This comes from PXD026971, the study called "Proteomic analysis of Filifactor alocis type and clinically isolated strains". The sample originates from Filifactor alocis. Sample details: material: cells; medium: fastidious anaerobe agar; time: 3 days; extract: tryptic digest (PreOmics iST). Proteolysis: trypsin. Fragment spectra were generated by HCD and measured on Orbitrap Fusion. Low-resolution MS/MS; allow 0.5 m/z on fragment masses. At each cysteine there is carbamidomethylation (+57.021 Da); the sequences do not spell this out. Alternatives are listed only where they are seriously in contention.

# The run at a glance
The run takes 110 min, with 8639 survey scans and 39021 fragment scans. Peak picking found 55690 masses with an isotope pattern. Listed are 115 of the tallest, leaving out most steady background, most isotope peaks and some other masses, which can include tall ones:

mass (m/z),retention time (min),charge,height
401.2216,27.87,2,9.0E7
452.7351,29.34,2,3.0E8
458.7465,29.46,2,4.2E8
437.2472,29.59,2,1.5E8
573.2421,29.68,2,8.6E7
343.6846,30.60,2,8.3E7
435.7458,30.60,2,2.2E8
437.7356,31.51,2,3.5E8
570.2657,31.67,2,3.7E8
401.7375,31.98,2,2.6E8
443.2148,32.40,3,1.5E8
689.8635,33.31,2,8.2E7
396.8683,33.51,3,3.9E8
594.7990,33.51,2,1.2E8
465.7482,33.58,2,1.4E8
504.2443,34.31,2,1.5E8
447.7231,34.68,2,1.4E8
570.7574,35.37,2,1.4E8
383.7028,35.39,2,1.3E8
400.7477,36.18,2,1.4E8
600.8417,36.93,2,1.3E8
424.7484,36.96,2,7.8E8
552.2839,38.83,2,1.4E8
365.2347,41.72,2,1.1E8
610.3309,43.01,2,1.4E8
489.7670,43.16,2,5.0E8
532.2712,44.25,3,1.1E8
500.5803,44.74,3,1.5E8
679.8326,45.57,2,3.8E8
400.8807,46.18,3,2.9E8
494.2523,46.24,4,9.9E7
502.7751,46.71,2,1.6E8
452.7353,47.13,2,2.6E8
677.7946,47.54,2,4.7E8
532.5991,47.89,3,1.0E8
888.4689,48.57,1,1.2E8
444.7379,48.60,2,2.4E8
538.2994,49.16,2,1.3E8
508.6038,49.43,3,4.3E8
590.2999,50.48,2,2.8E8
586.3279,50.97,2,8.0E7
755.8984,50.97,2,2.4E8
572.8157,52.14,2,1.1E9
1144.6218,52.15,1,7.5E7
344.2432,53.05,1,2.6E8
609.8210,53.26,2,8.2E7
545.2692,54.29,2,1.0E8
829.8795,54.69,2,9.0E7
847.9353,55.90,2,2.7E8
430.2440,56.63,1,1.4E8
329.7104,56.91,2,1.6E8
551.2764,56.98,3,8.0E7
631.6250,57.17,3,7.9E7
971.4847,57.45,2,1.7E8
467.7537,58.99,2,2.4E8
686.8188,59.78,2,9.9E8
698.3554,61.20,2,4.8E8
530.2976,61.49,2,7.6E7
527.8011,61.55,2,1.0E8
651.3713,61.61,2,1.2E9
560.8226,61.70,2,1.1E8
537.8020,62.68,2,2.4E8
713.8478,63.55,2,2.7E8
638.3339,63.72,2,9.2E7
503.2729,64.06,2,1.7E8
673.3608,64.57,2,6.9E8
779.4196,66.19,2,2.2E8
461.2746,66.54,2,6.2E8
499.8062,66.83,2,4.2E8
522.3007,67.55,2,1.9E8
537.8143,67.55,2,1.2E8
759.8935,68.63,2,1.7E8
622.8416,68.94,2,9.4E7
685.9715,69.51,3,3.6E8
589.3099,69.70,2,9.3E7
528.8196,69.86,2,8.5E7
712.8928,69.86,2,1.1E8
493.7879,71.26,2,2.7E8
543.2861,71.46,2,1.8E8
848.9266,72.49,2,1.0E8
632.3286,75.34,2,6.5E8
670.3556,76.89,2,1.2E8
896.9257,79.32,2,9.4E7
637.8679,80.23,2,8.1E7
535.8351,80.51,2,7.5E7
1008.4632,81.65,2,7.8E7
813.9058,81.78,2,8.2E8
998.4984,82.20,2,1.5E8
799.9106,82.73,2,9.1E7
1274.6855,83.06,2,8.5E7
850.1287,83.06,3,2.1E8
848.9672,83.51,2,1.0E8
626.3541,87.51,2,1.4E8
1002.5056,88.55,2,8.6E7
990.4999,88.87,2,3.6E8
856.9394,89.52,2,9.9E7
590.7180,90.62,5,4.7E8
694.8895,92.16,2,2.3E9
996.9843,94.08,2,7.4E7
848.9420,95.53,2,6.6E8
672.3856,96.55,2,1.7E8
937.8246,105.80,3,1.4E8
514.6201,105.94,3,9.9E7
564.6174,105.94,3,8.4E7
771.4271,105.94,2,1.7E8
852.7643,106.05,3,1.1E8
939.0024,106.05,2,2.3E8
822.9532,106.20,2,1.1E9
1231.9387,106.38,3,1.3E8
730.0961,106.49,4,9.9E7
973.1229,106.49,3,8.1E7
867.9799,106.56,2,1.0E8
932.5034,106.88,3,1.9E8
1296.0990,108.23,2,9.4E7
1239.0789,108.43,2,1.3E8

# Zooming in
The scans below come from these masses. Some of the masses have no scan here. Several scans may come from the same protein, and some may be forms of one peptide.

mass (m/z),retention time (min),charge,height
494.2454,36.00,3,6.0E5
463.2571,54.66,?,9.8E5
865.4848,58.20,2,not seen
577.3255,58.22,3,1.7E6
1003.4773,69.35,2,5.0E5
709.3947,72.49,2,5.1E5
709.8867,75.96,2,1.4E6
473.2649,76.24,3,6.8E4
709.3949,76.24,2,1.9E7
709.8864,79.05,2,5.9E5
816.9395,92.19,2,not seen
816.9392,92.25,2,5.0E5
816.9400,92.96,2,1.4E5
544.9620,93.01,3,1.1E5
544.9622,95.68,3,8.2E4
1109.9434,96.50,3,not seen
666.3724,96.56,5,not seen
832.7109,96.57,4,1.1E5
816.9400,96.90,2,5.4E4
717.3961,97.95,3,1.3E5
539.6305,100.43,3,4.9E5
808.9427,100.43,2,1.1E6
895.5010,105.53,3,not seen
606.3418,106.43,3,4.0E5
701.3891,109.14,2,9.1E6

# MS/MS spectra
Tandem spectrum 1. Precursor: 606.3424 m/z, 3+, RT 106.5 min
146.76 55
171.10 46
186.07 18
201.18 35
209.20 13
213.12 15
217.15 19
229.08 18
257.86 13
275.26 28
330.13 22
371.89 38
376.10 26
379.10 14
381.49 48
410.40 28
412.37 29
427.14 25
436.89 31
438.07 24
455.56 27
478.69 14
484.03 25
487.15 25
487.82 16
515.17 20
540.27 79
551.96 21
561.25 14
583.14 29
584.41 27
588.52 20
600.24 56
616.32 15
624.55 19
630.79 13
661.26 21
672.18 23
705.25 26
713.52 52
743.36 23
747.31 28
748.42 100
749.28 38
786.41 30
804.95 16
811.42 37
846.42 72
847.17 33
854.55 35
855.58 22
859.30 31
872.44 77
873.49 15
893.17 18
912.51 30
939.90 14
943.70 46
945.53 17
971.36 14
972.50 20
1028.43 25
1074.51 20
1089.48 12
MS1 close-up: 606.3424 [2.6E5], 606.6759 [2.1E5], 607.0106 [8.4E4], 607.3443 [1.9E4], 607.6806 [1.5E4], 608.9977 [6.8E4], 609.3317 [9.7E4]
Ion assignments: 872.44 b(8), 846.42 y(8), 201.18 b(2), 436.89 b(8)++, 859.30 y(16)++, 275.26 y(3), 747.31 y(7), 487.15 y(5), 743.36 b(7), 1074.51 y(10), 186.07 y(2)-H2O, 945.53 y(9), 873.49 b(8) M+1, 971.36 b(9)
Rank 1: VTSKDVIEVVEMVLAGK
Estimated probability: 99%
From: Acetylglutamate kinase (argB, D6GTX9)

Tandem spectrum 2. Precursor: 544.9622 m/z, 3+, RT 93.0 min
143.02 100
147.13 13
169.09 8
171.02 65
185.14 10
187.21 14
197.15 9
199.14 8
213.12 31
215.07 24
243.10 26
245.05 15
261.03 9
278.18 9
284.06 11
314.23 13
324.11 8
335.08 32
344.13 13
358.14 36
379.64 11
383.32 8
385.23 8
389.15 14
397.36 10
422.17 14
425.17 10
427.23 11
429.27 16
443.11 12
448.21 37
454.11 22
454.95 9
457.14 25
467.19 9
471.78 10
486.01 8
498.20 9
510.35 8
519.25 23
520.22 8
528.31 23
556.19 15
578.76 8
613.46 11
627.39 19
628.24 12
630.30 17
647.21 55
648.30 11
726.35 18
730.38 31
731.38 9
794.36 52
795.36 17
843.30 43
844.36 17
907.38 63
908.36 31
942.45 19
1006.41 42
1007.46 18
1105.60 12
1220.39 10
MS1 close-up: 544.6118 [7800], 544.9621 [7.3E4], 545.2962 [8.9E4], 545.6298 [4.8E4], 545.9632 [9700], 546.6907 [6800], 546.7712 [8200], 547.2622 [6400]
Ion assignments: 143.02 a(2), 171.02 b(2), 907.38 y(8), 647.21 y(6), 794.36 y(7), 1006.41 y(9), 448.21 y(4), 335.08 y(3), 908.36 y(8) M+1, 528.31 b(5), 519.25 y(5), 454.11 y(8)++, 627.39 b(6), 726.35 b(7), 1007.46 y(9) M+1, 630.30 y(6)-NH3, 795.36 y(7) M+1, 147.13 y(1), 1105.60 y(10), 648.30 y(6) M+1, 284.06 b(3), 278.18 y(2), 520.22 y(5) M+1, 385.23 a(4), 324.11 y(6)++, 510.35 b(5)-H2O
Rank 1: AVLEDVVLM[+15.9949]QALGMK
Estimated probability: 99%
From: Acetylglutamate kinase (argB, D6GTX9)

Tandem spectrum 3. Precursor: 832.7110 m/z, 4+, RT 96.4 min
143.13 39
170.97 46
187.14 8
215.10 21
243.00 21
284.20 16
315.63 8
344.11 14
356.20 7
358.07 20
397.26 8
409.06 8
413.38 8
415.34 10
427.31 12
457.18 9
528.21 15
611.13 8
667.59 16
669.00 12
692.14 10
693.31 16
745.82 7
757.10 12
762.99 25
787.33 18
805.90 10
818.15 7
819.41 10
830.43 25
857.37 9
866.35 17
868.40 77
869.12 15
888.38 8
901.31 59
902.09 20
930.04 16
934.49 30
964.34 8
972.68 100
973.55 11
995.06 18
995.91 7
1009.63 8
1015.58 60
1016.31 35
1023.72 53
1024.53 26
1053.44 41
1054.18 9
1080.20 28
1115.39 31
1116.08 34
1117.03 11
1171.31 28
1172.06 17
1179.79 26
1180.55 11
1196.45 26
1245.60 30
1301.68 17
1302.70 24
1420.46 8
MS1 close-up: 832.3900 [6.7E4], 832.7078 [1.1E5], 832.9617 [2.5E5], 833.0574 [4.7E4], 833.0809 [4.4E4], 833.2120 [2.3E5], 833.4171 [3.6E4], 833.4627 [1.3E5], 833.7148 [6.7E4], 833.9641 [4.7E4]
Relative to scan 2, this peptide measures about 1694.95 Da heavier. Shared peaks include scan 2's b(2), b(3) and b(5). Shifted by that mass, divided by the ion's charge: scan 2's y(8)++ to 1301.68 (y(25)++ here).
Ion assignments: 972.68 y(28)+++, 868.40 y(25)+++, 1015.58 y(29)+++, 901.31 y(26)+++, 1023.72 y(20)++, 170.97 b(2), 1053.44 y(30)+++, 143.13 a(2), 1116.08 y(22)++, 1245.60 y(24)++, 934.49 y(27)+++, 1080.20 y(21)++, 1179.79 y(23)++, 1196.45 y(12), 995.06 y(19)++, 1301.68 y(25)++, 284.20 b(3), 667.59 y(13)++, 528.21 b(5), 857.37 y(7), 315.63 y(5)++, 413.38 b(4), 1009.63 y(29)-H2O+++
Rank 1: AVLEDVVLMQALGMKPVISHGGGPAINQLLEK
Estimated probability: 99%
From: Acetylglutamate kinase (argB, D6GTX9)

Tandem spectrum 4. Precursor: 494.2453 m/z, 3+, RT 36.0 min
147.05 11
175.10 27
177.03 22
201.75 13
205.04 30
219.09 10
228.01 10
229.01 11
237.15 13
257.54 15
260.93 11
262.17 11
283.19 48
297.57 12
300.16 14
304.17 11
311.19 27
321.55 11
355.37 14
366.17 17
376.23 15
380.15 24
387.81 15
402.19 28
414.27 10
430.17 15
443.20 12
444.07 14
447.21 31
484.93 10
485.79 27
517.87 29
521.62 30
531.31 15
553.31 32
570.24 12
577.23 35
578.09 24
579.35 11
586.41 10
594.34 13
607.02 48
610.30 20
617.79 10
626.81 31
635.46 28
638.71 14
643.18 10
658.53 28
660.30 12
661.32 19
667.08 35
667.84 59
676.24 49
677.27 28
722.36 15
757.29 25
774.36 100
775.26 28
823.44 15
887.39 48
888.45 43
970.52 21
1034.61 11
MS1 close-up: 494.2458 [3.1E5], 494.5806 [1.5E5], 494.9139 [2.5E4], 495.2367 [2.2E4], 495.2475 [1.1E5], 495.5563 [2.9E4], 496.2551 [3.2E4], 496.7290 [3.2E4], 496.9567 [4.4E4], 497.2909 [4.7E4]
Ion assignments: 774.36 y(6), 887.39 y(7), 667.08 y(12)++, 553.31 y(9)++, 447.21 b(5), 205.04 b(2), 517.87 y(8)++, 775.26 y(6) M+1, 402.19 y(3), 175.10 y(1), 757.29 y(6)-NH3, 177.03 a(2), 610.30 y(10)++, 376.23 b(4), 387.81 y(6)++, 430.17 b(5)-NH3, 531.31 y(4), 638.71 y(11)++, 201.75 y(3)++, 297.57 b(6)++, 660.30 y(5), 262.17 b(3), 1034.61 y(8)
Rank 1: FGGNAM[+15.9949]INEEVKR
Estimated probability: 99%
From: Acetylglutamate kinase (argB, D6GTX9)

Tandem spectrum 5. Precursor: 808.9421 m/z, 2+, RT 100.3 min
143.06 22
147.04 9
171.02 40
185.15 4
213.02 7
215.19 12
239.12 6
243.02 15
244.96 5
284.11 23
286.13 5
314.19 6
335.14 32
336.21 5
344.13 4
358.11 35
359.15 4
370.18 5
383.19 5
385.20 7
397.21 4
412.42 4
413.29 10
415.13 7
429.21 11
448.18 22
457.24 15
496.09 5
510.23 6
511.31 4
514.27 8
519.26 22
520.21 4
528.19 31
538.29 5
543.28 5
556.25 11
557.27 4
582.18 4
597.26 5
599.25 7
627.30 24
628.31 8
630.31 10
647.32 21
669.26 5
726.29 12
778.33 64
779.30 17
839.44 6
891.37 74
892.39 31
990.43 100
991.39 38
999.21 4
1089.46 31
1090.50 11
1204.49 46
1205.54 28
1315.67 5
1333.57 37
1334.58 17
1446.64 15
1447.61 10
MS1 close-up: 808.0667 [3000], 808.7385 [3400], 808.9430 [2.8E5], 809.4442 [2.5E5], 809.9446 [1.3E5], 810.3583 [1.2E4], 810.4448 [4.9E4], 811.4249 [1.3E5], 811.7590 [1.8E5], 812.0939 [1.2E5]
Against scan 2, the neutral mass is about 16.00 Da lighter. Shared peaks include scan 2's b(5), b(6), b(7), y(1), y(3), y(4), y(5) and y(6). Shifted by that mass: that scan's y(7) to 778.33, y(8) to 891.37, y(9) to 990.43, y(10) to 1089.46.
Ion assignments: 990.43 y(9), 891.37 y(8), 778.33 y(7), 1204.49 y(11), 171.02 b(2), 991.39 y(9) M+1, 1333.57 y(12), 335.14 y(3), 528.19 b(5), 892.39 y(8) M+1, 1089.46 y(10), 1205.54 y(11) M+1, 627.30 b(6), 284.11 b(3), 143.06 a(2), 448.18 y(4), 519.26 y(5), 647.32 y(6), 779.30 y(7) M+1, 1334.58 y(12) M+1, 1446.64 y(13), 726.29 b(7), 1090.50 y(10) M+1, 1447.61 y(13) M+1, 413.29 b(4), 630.31 y(6)-NH3, 147.04 y(1), 628.31 b(6) M+1, 385.20 a(4), 599.25 a(6), 510.23 b(5)-H2O, 839.44 b(8), 1315.67 y(12)-H2O, 520.21 y(5) M+1
Rank 1: AVLEDVVLMQALGMK
Estimated probability: 99%
From: Acetylglutamate kinase (argB, D6GTX9)

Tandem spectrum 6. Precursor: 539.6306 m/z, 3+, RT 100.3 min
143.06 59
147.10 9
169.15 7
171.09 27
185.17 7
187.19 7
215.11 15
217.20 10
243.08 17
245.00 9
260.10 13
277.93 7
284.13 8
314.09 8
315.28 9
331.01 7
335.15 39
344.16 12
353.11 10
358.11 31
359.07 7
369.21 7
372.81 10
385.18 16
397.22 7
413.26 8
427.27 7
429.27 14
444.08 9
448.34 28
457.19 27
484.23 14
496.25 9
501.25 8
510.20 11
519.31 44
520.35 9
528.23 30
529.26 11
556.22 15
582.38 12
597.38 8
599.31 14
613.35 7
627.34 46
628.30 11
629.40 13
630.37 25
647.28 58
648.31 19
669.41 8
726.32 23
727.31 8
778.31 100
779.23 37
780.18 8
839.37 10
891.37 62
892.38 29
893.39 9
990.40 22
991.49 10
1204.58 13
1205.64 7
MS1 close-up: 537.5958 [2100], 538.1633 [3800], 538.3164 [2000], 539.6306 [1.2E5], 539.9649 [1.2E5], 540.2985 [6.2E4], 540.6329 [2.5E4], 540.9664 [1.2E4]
Same neutral mass as scan 5, at another charge and at about the same time. Shared peaks include scan 5's y(3), y(4), y(5), y(6), y(7), y(8), y(9) and y(11).
Ion assignments: 778.31 y(7), 891.37 y(8), 143.06 a(2), 647.28 y(6), 627.34 b(6), 519.31 y(5), 335.15 y(3), 779.23 y(7) M+1, 528.23 b(5), 892.38 y(8) M+1, 448.34 y(4), 171.09 b(2), 630.37 y(6)-NH3, 726.32 b(7), 990.40 y(9), 648.31 y(6) M+1, 385.18 a(4), 599.31 a(6), 1204.58 y(11), 629.40 y(6)-H2O, 260.10 y(2)-H2O or y(5)++, 510.20 b(5)-H2O, 529.26 b(5) M+1, 628.30 b(6) M+1, 839.37 b(8), 991.49 y(9) M+1, 520.35 y(5) M+1, 147.10 y(1), 496.25 y(9)++, 413.26 b(4), 501.25 y(5)-H2O, 284.13 b(3), 727.31 b(7) M+1, 1205.64 y(11) M+1
Rank 1: AVLEDVVLMQALGMK
Estimated probability: 99%
From: Acetylglutamate kinase (argB, D6GTX9)

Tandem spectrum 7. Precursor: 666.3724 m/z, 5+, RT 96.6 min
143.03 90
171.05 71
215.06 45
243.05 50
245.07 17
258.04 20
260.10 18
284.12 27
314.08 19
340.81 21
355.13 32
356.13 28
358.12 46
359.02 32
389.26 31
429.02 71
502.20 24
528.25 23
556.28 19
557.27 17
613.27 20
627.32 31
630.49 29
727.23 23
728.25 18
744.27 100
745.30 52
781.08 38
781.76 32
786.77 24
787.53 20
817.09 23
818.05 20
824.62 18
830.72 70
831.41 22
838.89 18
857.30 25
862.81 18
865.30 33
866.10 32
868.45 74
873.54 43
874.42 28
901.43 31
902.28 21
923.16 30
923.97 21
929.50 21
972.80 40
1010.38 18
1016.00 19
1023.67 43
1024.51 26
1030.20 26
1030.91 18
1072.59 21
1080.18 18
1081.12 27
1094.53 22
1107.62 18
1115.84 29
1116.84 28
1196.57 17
Same neutral mass as scan 3, at another charge and at about the same time. Recurring here: scan 3's b(5), y(12), y(20)++, y(21)++, y(22)++, y(25)+++, y(26)+++ and y(28)+++.
Ion assignments: 744.27 y(6) or y(22)+++, 143.03 a(2), 868.45 y(25)+++, 171.05 b(2), 830.72 y(24)+++, 1023.67 y(20)++, 972.80 y(28)+++, 865.30 y(17)++, 389.26 y(3), 901.43 y(26)+++, 627.32 b(6), 630.49 y(5), 1115.84 y(22)++, 284.12 b(3), 786.77 y(23)+++, 502.20 y(4), 817.09 y(16)++, 528.25 b(5), 929.50 y(18)++, 258.04 y(2)-H2O, 824.62 b(25)+++ or y(24)-H2O+++, 1080.18 y(21)++, 1196.57 y(12)
Rank 1: AVLEDVVLMQALGMKPVISHGGGPAINQLLEK
Estimated probability: 99%
From: Acetylglutamate kinase (argB, D6GTX9)

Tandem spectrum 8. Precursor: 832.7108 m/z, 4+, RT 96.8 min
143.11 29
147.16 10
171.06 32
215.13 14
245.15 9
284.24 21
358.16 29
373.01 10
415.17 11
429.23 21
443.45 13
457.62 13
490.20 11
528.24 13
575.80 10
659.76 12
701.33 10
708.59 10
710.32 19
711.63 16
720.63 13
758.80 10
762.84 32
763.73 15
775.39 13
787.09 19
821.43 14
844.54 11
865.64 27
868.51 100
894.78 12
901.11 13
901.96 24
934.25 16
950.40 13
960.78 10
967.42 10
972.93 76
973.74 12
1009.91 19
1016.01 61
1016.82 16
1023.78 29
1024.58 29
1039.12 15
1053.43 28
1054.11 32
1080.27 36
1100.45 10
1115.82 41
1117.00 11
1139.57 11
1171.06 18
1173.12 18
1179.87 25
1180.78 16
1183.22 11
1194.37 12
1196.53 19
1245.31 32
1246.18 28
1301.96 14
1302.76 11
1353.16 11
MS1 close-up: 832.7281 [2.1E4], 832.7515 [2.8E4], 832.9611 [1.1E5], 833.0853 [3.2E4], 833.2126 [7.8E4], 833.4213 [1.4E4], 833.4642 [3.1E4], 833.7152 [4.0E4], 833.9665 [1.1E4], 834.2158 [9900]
Same precursor as scan 3 and at about the same time. The peaks in common include scan 3's y(22)++, y(23)++, y(24)++, y(25)++, y(25)+++, y(28)+++, y(29)+++ and y(30)+++.
Ion assignments: 868.51 y(25)+++, 972.93 y(28)+++, 1016.01 y(29)+++, 1115.82 y(22)++, 1080.27 y(21)++, 171.06 b(2), 1245.31 y(24)++, 143.11 a(2), 1023.78 y(20)++, 1053.43 y(30)+++, 865.64 y(17)++, 1179.87 y(23)++, 429.23 y(7)++, 284.24 b(3), 1196.53 y(12), 821.43 b(8)-H2O, 1301.96 y(25)++, 528.24 b(5), 720.63 y(21)+++, 1139.57 y(11), 147.16 y(1)
Rank 1: AVLEDVVLMQALGMKPVISHGGGPAINQLLEK
Estimated probability: 99%
From: Acetylglutamate kinase (argB, D6GTX9)

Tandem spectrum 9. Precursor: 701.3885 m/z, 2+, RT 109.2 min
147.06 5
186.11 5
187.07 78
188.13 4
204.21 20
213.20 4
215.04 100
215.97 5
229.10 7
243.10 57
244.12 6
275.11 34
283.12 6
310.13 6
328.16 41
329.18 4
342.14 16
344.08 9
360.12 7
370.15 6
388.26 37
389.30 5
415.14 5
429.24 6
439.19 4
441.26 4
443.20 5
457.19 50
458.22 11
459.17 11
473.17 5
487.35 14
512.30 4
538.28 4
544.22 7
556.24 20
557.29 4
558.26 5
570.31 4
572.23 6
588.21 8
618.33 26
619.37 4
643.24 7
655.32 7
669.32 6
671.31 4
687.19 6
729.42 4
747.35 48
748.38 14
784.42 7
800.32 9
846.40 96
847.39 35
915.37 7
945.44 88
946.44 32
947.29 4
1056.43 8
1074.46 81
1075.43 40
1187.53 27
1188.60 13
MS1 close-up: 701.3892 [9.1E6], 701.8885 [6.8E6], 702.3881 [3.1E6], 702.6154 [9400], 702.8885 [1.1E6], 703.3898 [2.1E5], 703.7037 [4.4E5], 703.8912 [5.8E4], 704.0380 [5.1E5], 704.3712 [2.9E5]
Compared with scan 1, this peptide measures about 415.24 Da lighter. Shared peaks include that scan's y(3), y(5), y(7), y(8), y(9) and y(10). Moved by the same mass: that scan's b(7) to 328.16 (b(3) here), b(8) to 457.19 (b(4) here), b(9) to 556.24 (b(5) here).
Ion assignments: 215.04 b(2), 846.40 y(8), 945.44 y(9), 1074.46 y(10), 187.07 a(2), 457.19 b(4), 747.35 y(7), 328.16 b(3), 1075.43 y(10) M+1, 388.26 y(4), 847.39 y(8) M+1, 275.11 y(3), 946.44 y(9) M+1, 1187.53 y(11), 618.33 y(6), 204.21 y(2), 556.24 b(5), 487.35 y(5), 748.38 y(7) M+1, 1188.60 y(11) M+1, 458.22 b(4) M+1, 1056.43 y(10)-H2O, 784.42 b(7), 655.32 b(6), 915.37 b(8), 429.24 a(4), 370.15 y(4)-H2O, 310.13 b(3)-H2O, 389.30 y(4) M+1, 186.11 y(2)-H2O, 147.06 y(1), 619.37 y(6) M+1, 439.19 b(4)-H2O, 729.42 y(7)-H2O, 557.29 b(5) M+1, 538.28 b(5)-H2O
Rank 1: DVIEVVEMVLAGK
Estimated probability: 99%
From: Acetylglutamate kinase (argB, D6GTX9)

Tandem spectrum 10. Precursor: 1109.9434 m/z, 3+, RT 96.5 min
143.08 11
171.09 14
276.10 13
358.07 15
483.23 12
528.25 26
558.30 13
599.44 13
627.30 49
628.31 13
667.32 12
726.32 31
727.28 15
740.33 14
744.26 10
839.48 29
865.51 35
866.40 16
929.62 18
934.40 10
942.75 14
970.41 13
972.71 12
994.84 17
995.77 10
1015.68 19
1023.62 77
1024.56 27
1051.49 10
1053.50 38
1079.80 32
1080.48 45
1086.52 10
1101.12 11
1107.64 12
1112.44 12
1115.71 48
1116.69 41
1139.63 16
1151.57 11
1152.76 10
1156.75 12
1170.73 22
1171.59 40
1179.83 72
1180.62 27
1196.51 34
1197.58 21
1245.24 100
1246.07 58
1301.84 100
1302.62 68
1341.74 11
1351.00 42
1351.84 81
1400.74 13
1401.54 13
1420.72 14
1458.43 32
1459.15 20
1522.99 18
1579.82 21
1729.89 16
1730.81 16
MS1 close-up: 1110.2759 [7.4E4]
The same neutral mass as scan 8, in a different charge state and at about the same time. The peaks in common include that scan's y(21)++, y(22)++, y(23)++, y(24)++, y(25)++, y(28)+++, y(29)+++ and y(30)+++.
Ion assignments: 1245.24 y(24)++, 1301.84 y(25)++, 1023.62 y(20)++, 1179.83 y(23)++, 627.30 b(6), 1115.71 y(22)++, 1351.00 y(26)++, 1053.50 y(30)+++, 865.51 y(17)++, 1196.51 y(12), 1079.80 y(21)++, 1458.43 y(28)++, 726.32 b(7), 839.48 b(8) or y(7)-H2O, 528.25 b(5), 1170.73 y(23)-H2O++, 1197.58 y(12) M+1, 1579.82 y(30)++, 1015.68 y(29)+++, 929.62 y(18)++, 1522.99 y(29)++, 994.84 y(19)++, 1729.89 y(17), 1139.63 y(11), 1730.81 y(17) M+1, 727.28 b(7) M+1, 1420.72 y(14), 171.09 b(2), 276.10 y(2), 628.31 b(6) M+1, 970.41 b(9), 1400.74 y(27)++, 972.71 y(28)+++, 667.32 y(13)++, 143.08 a(2), 1151.57 b(11)-H2O, 934.40 y(27)+++, 744.26 y(6) or y(22)+++
Rank 1: AVLEDVVLMQALGMKPVISHGGGPAINQLLEK
Estimated probability: 99%
From: Acetylglutamate kinase (argB, D6GTX9)

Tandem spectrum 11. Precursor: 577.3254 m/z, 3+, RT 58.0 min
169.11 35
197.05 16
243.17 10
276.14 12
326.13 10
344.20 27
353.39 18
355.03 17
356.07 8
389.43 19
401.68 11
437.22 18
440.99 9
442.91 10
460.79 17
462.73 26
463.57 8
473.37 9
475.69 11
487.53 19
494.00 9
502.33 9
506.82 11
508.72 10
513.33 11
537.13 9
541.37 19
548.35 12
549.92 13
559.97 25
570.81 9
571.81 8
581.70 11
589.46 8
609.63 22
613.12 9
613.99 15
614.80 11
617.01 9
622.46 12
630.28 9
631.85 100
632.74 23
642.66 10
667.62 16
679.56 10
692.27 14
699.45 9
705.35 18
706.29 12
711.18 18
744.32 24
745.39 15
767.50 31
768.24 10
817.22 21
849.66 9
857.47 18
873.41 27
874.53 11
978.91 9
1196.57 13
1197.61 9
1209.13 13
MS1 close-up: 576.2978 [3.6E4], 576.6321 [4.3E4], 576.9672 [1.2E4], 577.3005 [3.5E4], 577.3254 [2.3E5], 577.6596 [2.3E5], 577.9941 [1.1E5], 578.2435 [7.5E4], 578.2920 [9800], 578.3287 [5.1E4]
Compared with scan 10, the neutral mass is about 1597.85 Da lighter. Recurring here: that scan's y(2), y(12) and y(13)++.
Ion assignments: 169.11 a(2), 767.50 y(15)++, 344.20 b(8)-H2O++, 873.41 b(10), 744.32 y(6), 817.22 y(16)++, 705.35 b(8), 437.22 b(10)++, 857.47 y(7), 711.18 y(14)++, 353.39 b(8)++, 197.05 b(2), 667.62 y(13)++, 745.39 y(6) M+1, 1196.57 y(12), 276.14 y(2), 513.33 y(9)++, 874.53 b(10) M+1, 401.68 b(9)++, 570.81 y(11)++, 502.33 y(4), 1197.61 y(12) M+1, 494.00 b(11)++, 630.28 y(5) or b(7)-H2O
Rank 1: PVISHGGGPAINQLLEK
Estimated probability: 99%
From: Acetylglutamate kinase (argB, D6GTX9)

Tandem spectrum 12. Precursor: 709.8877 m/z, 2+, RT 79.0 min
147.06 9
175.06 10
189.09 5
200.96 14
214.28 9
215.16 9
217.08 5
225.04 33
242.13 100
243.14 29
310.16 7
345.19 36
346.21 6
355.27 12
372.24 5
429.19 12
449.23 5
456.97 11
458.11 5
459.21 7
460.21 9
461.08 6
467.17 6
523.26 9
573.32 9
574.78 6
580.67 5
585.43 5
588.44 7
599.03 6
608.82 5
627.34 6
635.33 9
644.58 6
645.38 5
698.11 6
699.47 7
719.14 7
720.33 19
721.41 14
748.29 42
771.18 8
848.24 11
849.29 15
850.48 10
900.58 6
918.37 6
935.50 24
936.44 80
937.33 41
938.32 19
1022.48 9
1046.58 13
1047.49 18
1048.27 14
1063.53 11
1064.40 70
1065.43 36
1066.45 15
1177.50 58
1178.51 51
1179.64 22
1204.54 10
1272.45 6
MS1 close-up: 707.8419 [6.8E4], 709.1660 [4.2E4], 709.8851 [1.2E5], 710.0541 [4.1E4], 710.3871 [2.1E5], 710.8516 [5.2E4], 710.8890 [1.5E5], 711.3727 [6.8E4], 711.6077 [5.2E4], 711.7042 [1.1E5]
Ion assignments: 242.13 b(2), 936.44 y(8), 1064.40 y(9), 1177.50 y(10), 1178.51 y(10) M+1, 937.33 y(8) M+1, 345.19 y(3), 1065.43 y(9) M+1, 225.04 b(2)-NH3, 720.33 y(6), 1047.49 y(9)-NH3, 849.29 y(7), 1046.58 a(9) or y(9)-H2O, 355.27 b(3), 175.06 y(1), 573.32 y(5), 460.21 y(4), 214.28 a(2), 699.47 b(6), 918.37 y(8)-H2O
Rank 1: LQIQSEFIN[+0.9840]GLR
Estimated probability: 98%
From: Acetylglutamate kinase (argB, D6GTX9)

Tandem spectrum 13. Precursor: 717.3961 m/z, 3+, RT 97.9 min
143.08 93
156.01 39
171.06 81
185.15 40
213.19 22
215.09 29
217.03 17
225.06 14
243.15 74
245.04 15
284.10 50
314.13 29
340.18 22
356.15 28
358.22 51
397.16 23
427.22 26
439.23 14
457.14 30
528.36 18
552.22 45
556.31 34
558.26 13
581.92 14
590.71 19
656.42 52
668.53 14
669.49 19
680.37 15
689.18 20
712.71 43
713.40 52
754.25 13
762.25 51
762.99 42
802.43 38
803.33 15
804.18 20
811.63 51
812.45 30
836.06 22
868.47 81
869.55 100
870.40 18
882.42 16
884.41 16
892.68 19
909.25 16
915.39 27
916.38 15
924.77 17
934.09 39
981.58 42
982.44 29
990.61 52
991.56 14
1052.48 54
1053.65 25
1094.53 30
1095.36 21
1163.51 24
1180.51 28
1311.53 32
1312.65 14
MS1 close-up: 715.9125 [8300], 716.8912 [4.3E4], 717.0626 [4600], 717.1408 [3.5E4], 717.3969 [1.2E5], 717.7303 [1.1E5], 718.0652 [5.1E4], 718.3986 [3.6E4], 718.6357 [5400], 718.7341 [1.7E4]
Relative to scan 6, this peptide measures about 533.30 Da heavier. Shared peaks include that scan's b(2), b(3) and b(5). Moved by the same mass: scan 6's y(1) to 680.37 (y(6) here), y(3) to 868.47 (y(8) here), y(4) to 981.58 (y(9) here), y(5) to 1052.48 (y(10) here), y(6) to 1180.51 (y(11) here).
Ion assignments: 869.55 y(16)++, 143.08 a(2), 868.47 y(8), 171.06 b(2), 243.15 y(2), 1052.48 y(10), 990.61 y(18)++, 656.42 y(12)++, 811.63 y(7) or y(15)++, 762.25 y(14)++, 284.10 b(3), 552.22 y(5), 712.71 y(13)++, 981.58 y(9), 934.09 y(17)++, 156.01 y(1), 1311.53 y(12), 982.44 y(9) M+1, 1180.51 y(11), 356.15 y(3), 1053.65 y(10) M+1, 590.71 y(11)++, 528.36 b(5), 680.37 y(6), 225.06 y(2)-H2O, 581.92 y(11)-H2O++, 1312.65 y(12) M+1
Rank 1: AVLEDVVLMQALGMKPVISH
Estimated probability: 99%
From: Acetylglutamate kinase (argB, D6GTX9)

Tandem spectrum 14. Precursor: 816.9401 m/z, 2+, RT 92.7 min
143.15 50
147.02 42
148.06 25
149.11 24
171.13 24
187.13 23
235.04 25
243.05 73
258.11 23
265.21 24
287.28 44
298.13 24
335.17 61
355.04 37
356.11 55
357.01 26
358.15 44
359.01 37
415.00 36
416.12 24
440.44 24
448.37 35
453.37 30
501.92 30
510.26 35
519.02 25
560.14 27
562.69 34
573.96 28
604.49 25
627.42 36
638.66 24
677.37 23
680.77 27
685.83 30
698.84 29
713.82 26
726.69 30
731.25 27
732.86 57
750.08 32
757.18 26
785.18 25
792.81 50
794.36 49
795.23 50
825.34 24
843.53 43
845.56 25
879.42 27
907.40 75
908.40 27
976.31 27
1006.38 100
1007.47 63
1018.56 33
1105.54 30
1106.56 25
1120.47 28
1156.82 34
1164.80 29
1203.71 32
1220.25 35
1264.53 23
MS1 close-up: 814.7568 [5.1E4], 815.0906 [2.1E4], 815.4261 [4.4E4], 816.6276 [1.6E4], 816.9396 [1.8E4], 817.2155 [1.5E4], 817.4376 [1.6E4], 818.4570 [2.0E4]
The same neutral mass as scan 2, in a different charge state and at about the same time. Shared peaks include scan 2's y(1), y(3), y(4), y(5), y(7), y(8), y(9) and y(10).
Ion assignments: 1006.38 y(9), 907.40 y(8), 1007.47 y(9) M+1, 335.17 y(3), 143.15 a(2), 794.36 y(7), 147.02 y(1), 627.42 b(6), 448.37 y(4), 510.26 b(5)-H2O, 1105.54 y(10), 908.40 y(8) M+1, 1106.56 y(10) M+1, 519.02 y(5), 171.13 b(2)
Rank 1: AVLEDVVLM[+15.9949]QALGMK
Estimated probability: 99%
From: Acetylglutamate kinase (argB, D6GTX9)

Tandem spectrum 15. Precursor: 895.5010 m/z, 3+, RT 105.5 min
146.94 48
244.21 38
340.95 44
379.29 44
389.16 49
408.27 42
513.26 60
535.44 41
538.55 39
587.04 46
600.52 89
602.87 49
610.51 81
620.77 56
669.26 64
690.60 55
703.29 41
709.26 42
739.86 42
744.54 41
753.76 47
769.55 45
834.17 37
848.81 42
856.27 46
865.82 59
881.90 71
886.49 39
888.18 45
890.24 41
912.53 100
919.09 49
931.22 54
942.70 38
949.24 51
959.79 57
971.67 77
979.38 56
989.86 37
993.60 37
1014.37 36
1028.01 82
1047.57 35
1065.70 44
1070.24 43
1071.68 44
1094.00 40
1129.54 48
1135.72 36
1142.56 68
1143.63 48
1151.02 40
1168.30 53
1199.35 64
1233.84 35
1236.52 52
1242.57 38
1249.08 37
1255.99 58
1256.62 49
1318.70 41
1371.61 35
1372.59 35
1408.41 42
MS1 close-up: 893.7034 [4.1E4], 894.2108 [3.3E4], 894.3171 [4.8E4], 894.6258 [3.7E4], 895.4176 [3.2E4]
Ion assignments: 600.52 b(11)++ or b(17)+++, 1028.01 y(19)++, 971.67 y(18)++ or b(9), 1142.56 y(11), 1199.35 y(22)++, 690.60 b(20)+++, 146.94 y(1), 1143.63 y(11) M+1, 1071.68 y(10), 886.49 y(8), 1242.57 y(23)++, 1014.37 y(9)
Rank 1: VTSKDVIEVVEMVLAGKVNGELVQK
Estimated probability: 99%
From: Acetylglutamate kinase (argB, D6GTX9)

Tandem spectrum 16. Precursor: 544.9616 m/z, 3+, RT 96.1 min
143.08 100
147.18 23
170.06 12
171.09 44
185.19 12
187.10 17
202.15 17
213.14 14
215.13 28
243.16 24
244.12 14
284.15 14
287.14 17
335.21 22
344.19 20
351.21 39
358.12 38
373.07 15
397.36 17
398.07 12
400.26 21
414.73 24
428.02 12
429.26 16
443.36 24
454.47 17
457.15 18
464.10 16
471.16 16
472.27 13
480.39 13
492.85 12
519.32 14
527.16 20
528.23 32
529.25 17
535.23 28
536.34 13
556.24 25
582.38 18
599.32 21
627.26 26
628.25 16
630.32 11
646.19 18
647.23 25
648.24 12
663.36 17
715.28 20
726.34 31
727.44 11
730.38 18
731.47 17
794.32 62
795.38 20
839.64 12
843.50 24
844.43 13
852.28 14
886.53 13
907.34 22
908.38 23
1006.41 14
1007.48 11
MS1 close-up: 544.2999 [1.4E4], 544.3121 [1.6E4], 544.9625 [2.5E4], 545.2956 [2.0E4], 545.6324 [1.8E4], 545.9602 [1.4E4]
Same precursor as scan 2, but 3 min later. A modification may sit on another residue here, which would move the fragments between the two sites. Recurring here: scan 2's b(5), b(6), b(7), y(1), y(7), y(8), y(8)++ and y(9).
Ion assignments: 143.08 a(2), 794.32 y(7), 171.09 b(2), 351.21 y(3), 528.23 b(5), 726.34 b(7), 535.23 y(5), 627.26 b(6), 147.18 y(1), 907.34 y(8), 599.32 a(6), 795.38 y(7) M+1, 454.47 y(8)++, 663.36 y(6), 464.10 y(4), 284.15 b(3), 1006.41 y(9), 536.34 y(5) M+1, 727.44 b(7) M+1, 1007.48 y(9) M+1
Rank 1: AVLEDVVLMQALGM[+15.9949]K
Estimated probability: 95%
Other candidates: AVLEDVVLM[+15.9949]QALGMK (5%)
From: Acetylglutamate kinase (argB, D6GTX9)

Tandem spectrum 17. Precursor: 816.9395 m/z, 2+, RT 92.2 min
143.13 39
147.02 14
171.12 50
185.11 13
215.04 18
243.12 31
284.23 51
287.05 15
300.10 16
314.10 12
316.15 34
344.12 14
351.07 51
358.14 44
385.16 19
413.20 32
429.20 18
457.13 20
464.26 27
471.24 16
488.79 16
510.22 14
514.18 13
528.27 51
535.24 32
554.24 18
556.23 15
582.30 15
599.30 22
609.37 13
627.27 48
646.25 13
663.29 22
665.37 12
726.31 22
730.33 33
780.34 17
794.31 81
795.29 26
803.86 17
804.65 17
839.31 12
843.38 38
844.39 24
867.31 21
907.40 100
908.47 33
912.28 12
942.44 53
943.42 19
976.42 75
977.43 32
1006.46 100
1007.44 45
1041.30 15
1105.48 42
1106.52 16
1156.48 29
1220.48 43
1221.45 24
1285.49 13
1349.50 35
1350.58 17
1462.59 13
Same neutral mass as scan 2, at another charge. A modification may sit on another residue here, which would move the fragments between the two sites. Recurring here: that scan's b(5), b(6), b(7), y(1), y(7), y(8), y(9) and y(10).
Ion assignments: 907.40 y(8), 1006.46 y(9), 794.31 y(7), 351.07 y(3), 284.23 b(3), 528.27 b(5), 171.12 b(2), 627.27 b(6), 1007.44 y(9) M+1, 1220.48 y(11), 1105.48 y(10), 143.13 a(2), 1349.50 y(12), 908.47 y(8) M+1, 535.24 y(5), 413.20 b(4), 464.26 y(4), 795.29 y(7) M+1, 1221.45 y(11) M+1, 663.29 y(6), 599.30 a(6), 726.31 b(7), 385.16 a(4), 1350.58 y(12) M+1, 1106.52 y(10) M+1, 147.02 y(1), 510.22 b(5)-H2O, 646.25 y(6)-NH3, 1462.59 y(13), 609.37 b(6)-H2O, 839.31 b(8)
Rank 1: AVLEDVVLMQALGM[+15.9949]K
Estimated probability: 99%
From: Acetylglutamate kinase (argB, D6GTX9)

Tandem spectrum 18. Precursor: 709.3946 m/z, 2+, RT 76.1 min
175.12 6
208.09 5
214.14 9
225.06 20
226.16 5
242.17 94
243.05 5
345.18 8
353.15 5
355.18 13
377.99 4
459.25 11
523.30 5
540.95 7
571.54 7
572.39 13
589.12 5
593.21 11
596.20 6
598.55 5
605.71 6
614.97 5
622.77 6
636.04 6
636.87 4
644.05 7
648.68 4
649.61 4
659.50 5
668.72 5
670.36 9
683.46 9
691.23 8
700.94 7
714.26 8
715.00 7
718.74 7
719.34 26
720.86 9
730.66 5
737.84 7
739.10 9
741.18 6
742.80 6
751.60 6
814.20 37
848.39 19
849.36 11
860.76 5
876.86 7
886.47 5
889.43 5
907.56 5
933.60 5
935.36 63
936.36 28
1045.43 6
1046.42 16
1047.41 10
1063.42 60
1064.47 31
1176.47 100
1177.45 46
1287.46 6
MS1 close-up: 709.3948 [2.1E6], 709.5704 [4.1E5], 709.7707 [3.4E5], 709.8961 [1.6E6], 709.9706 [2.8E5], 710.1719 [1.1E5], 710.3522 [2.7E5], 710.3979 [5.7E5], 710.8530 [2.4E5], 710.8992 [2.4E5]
Against scan 12, this peptide measures about 0.99 Da lighter. Shared peaks include scan 12's b(2), b(3), y(1) and y(3).
Ion assignments: 1176.47 y(10), 242.17 b(2), 935.36 y(8), 1063.42 y(9), 1177.45 y(10) M+1, 1064.47 y(9) M+1, 936.36 y(8) M+1, 719.34 y(6), 225.06 b(2)-NH3, 848.39 y(7), 1046.42 y(9)-NH3, 572.39 y(5), 355.18 b(3), 459.25 y(4), 849.36 y(7) M+1, 1047.41 y(9)-NH3 M+1, 214.14 a(2), 345.18 y(3), 175.12 y(1)
Rank 1: LQIQSEFINGLR
Estimated probability: 99%
From: Acetylglutamate kinase (argB, D6GTX9)

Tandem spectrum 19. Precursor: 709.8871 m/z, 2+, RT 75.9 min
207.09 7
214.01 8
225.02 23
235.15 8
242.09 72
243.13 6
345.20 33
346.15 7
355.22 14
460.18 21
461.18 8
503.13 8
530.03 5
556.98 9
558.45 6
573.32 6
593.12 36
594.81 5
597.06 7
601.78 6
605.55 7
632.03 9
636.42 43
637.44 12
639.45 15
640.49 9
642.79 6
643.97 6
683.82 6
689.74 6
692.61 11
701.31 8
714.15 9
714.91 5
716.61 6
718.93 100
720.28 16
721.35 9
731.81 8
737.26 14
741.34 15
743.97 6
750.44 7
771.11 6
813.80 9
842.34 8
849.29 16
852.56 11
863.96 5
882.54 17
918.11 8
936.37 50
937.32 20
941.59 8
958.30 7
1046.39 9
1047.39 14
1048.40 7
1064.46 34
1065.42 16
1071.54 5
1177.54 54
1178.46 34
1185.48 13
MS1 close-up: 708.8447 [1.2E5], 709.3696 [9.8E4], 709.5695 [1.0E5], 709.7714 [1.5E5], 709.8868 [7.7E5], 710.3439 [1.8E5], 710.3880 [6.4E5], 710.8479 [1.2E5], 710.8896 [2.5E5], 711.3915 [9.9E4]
The same precursor as scan 12, but 3 min earlier. Shared peaks include scan 12's y(3), y(4), y(5), y(6), y(7), y(8), y(9) and y(10).
Ion assignments: 242.09 b(2), 1177.54 y(10), 936.37 y(8), 1178.46 y(10) M+1, 1064.46 y(9), 345.20 y(3), 225.02 b(2)-NH3, 460.18 y(4), 937.32 y(8) M+1, 1065.42 y(9) M+1, 849.29 y(7), 720.28 y(6), 355.22 b(3), 1047.39 y(9)-NH3, 721.35 y(6) M+1, 1046.39 y(9)-H2O or a(9), 461.18 y(4) M+1, 214.01 a(2), 1048.40 y(9)-NH3 M+1, 573.32 y(5)
Rank 1: LQIQSEFIN[+0.9840]GLR
Estimated probability: 98%
From: Acetylglutamate kinase (argB, D6GTX9)

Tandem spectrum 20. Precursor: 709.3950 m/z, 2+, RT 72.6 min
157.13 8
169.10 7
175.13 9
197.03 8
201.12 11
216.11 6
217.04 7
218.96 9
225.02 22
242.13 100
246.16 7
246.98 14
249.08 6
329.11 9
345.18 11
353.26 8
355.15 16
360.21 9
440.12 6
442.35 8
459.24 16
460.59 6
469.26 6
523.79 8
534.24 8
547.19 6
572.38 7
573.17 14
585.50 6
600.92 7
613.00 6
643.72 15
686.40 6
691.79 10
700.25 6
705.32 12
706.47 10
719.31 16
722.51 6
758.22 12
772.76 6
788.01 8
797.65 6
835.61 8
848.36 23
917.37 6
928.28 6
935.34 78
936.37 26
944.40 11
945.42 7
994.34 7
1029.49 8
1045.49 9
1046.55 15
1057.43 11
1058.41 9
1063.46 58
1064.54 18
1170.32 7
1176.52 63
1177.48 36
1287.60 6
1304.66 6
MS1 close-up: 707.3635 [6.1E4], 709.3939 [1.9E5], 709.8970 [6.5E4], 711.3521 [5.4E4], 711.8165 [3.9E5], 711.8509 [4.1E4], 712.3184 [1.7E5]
Same precursor as scan 18, but 4 min earlier. The peaks in common include scan 18's y(3), y(4), y(5), y(6), y(7), y(8), y(9) and y(10).
Ion assignments: 242.13 b(2), 935.34 y(8), 1176.52 y(10), 1063.46 y(9), 1177.48 y(10) M+1, 936.37 y(8) M+1, 848.36 y(7), 225.02 b(2)-NH3, 1064.54 y(9) M+1, 459.24 y(4), 355.15 b(3), 719.31 y(6), 643.72 y(11)-H2O++, 345.18 y(3), 360.21 y(6)++, 1045.49 y(9)-H2O or a(9), 175.13 y(1), 157.13 y(1)-H2O, 572.38 y(5), 700.25 parent-H2O++, 917.37 y(8)-H2O, 1287.60 y(11)-NH3, 1304.66 y(11)
Rank 1: LQIQSEFINGLR
Estimated probability: 99%
From: Acetylglutamate kinase (argB, D6GTX9)

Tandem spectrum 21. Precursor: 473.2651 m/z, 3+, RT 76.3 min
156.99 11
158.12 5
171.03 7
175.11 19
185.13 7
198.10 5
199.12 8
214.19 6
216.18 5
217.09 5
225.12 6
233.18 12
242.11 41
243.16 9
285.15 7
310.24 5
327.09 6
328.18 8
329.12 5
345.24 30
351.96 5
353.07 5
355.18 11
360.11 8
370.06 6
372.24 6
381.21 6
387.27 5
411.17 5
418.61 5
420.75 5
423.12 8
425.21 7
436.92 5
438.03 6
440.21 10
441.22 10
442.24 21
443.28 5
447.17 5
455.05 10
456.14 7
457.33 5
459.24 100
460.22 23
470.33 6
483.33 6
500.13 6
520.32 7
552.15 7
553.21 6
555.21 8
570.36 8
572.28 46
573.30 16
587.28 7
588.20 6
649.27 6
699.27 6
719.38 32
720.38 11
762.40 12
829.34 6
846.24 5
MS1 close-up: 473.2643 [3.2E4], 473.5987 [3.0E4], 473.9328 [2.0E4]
Same neutral mass as scan 18, at another charge and at about the same time. Recurring here: scan 18's b(2), b(3), y(1), y(3), y(4), y(5) and y(6).
Ion assignments: 459.24 y(4), 572.28 y(5), 242.11 b(2), 719.38 y(6), 345.24 y(3), 460.22 y(4) M+1, 442.24 y(4)-NH3, 175.11 y(1), 573.30 y(5) M+1, 156.99 y(1)-H2O, 720.38 y(6) M+1, 355.18 b(3), 555.21 y(5)-NH3, 328.18 y(3)-NH3, 570.36 b(5), 483.33 b(4), 214.19 a(2), 699.27 b(6), 225.12 b(2)-NH3, 443.28 y(4)-NH3 M+1
Rank 1: LQIQSEFINGLR
Estimated probability: 99%
From: Acetylglutamate kinase (argB, D6GTX9)

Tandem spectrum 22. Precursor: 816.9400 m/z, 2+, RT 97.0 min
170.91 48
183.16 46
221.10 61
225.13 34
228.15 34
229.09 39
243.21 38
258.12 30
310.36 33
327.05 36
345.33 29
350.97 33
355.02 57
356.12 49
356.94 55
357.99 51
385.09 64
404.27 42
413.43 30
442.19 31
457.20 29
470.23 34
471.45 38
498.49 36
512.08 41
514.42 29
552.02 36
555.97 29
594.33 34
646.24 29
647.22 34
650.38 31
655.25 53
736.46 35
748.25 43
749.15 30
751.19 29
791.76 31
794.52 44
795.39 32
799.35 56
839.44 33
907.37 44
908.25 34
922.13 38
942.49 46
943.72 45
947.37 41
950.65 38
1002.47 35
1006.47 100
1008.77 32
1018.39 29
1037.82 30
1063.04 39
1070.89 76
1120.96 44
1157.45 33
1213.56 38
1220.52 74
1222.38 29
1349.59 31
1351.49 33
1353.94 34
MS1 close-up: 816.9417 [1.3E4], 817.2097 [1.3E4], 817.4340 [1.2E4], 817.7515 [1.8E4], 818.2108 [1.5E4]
Same precursor as scan 14, but 4 min later. A modification may sit on another residue here, which would move the fragments between the two sites. The peaks in common include scan 14's b(2), y(8) and y(9).
Ion assignments: 1006.47 y(9), 1220.52 y(11), 170.91 b(2), 907.37 y(8), 839.44 b(8), 350.97 y(3), 1349.59 y(12), 646.24 y(6)-NH3
Rank 1: AVLEDVVLMQALGM[+15.9949]K
Estimated probability: 55%
Other candidates: AVLEDVVLM[+15.9949]QALGMK (5%)
From: Acetylglutamate kinase (argB, D6GTX9), if the peptide is right

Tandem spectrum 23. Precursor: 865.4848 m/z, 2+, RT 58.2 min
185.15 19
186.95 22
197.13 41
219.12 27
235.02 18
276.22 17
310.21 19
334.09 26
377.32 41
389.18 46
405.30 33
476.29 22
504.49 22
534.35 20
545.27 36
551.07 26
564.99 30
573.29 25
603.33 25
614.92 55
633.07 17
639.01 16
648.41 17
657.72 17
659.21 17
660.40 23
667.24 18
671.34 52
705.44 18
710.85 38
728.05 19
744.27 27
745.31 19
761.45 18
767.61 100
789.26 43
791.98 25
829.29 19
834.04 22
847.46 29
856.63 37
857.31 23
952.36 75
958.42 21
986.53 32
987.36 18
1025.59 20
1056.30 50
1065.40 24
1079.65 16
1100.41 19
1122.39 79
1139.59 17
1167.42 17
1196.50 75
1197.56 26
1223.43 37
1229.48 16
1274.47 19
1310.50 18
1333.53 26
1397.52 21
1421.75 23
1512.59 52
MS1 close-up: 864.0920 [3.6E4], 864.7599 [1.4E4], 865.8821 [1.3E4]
The same neutral mass as scan 11, at another charge and at about the same time. The peaks in common include scan 11's b(8), y(2), y(6), y(7), y(12), y(13)++, y(14)++ and y(15)++.
Ion assignments: 767.61 y(15)++, 1196.50 y(12), 614.92 b(13)++, 671.34 b(14)++, 389.18 y(3), 197.13 b(2), 710.85 y(14)++, 856.63 parent-H2O++, 986.53 b(11), 744.27 y(6), 1197.56 y(12) M+1, 1333.53 y(13), 573.29 b(6)-H2O, 857.31 y(7), 958.42 a(11), 1025.59 y(9), 534.35 b(5), 1100.41 b(12), 728.05 b(15)++, 310.21 b(3), 705.44 b(8), 987.36 b(11) M+1, 667.24 y(13)++, 1139.59 y(11), 648.41 b(7), 276.22 y(2)
Rank 1: PVISHGGGPAINQLLEK
Estimated probability: 99%
From: Acetylglutamate kinase (argB, D6GTX9)

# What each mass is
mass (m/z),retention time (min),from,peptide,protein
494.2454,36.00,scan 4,FGGNAM[+15.9949]INEEVKR,argB
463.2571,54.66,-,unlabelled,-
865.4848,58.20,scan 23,PVISHGGGPAINQLLEK,argB
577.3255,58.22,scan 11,PVISHGGGPAINQLLEK,argB
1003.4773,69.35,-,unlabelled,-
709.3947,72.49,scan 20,LQIQSEFINGLR,argB
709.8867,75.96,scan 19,LQIQSEFIN[+0.9840]GLR,argB
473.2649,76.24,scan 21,LQIQSEFINGLR,argB
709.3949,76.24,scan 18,LQIQSEFINGLR,argB
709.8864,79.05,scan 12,LQIQSEFIN[+0.9840]GLR,argB
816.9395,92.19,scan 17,AVLEDVVLMQALGM[+15.9949]K,argB
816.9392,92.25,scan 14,AVLEDVVLM[+15.9949]QALGMK,argB
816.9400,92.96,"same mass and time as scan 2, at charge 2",AVLEDVVLM[+15.9949]QALGMK,argB
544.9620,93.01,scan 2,AVLEDVVLM[+15.9949]QALGMK,argB
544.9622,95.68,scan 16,AVLEDVVLMQALGM[+15.9949]K (site uncertain),argB
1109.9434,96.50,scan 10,AVLEDVVLMQALGMKPVISHGGGPAINQLLEK,argB
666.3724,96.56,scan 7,AVLEDVVLMQALGMKPVISHGGGPAINQLLEK,argB
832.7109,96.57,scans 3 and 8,AVLEDVVLMQALGMKPVISHGGGPAINQLLEK,argB
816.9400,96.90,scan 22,AVLEDVVLMQALGM[+15.9949]K (uncertain),"argB, if the peptide is right"
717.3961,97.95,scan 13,AVLEDVVLMQALGMKPVISH,argB
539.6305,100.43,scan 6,AVLEDVVLMQALGMK,argB
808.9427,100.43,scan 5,AVLEDVVLMQALGMK,argB
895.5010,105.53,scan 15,VTSKDVIEVVEMVLAGKVNGELVQK,argB
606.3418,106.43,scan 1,VTSKDVIEVVEMVLAGK,argB
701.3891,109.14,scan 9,DVIEVVEMVLAGK,argB

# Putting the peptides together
- Scans 1, 2, 3, 4, 5, 6, 7, 8, 9, 10, 11, 12, 13, 14, 15, 16, 17, 18, 19, 20, 21 and 23: 9 peptides of Acetylglutamate kinase (argB, D6GTX9). These scans cover residues 30-111 of its 293 residues. Scan 22 may belong here too.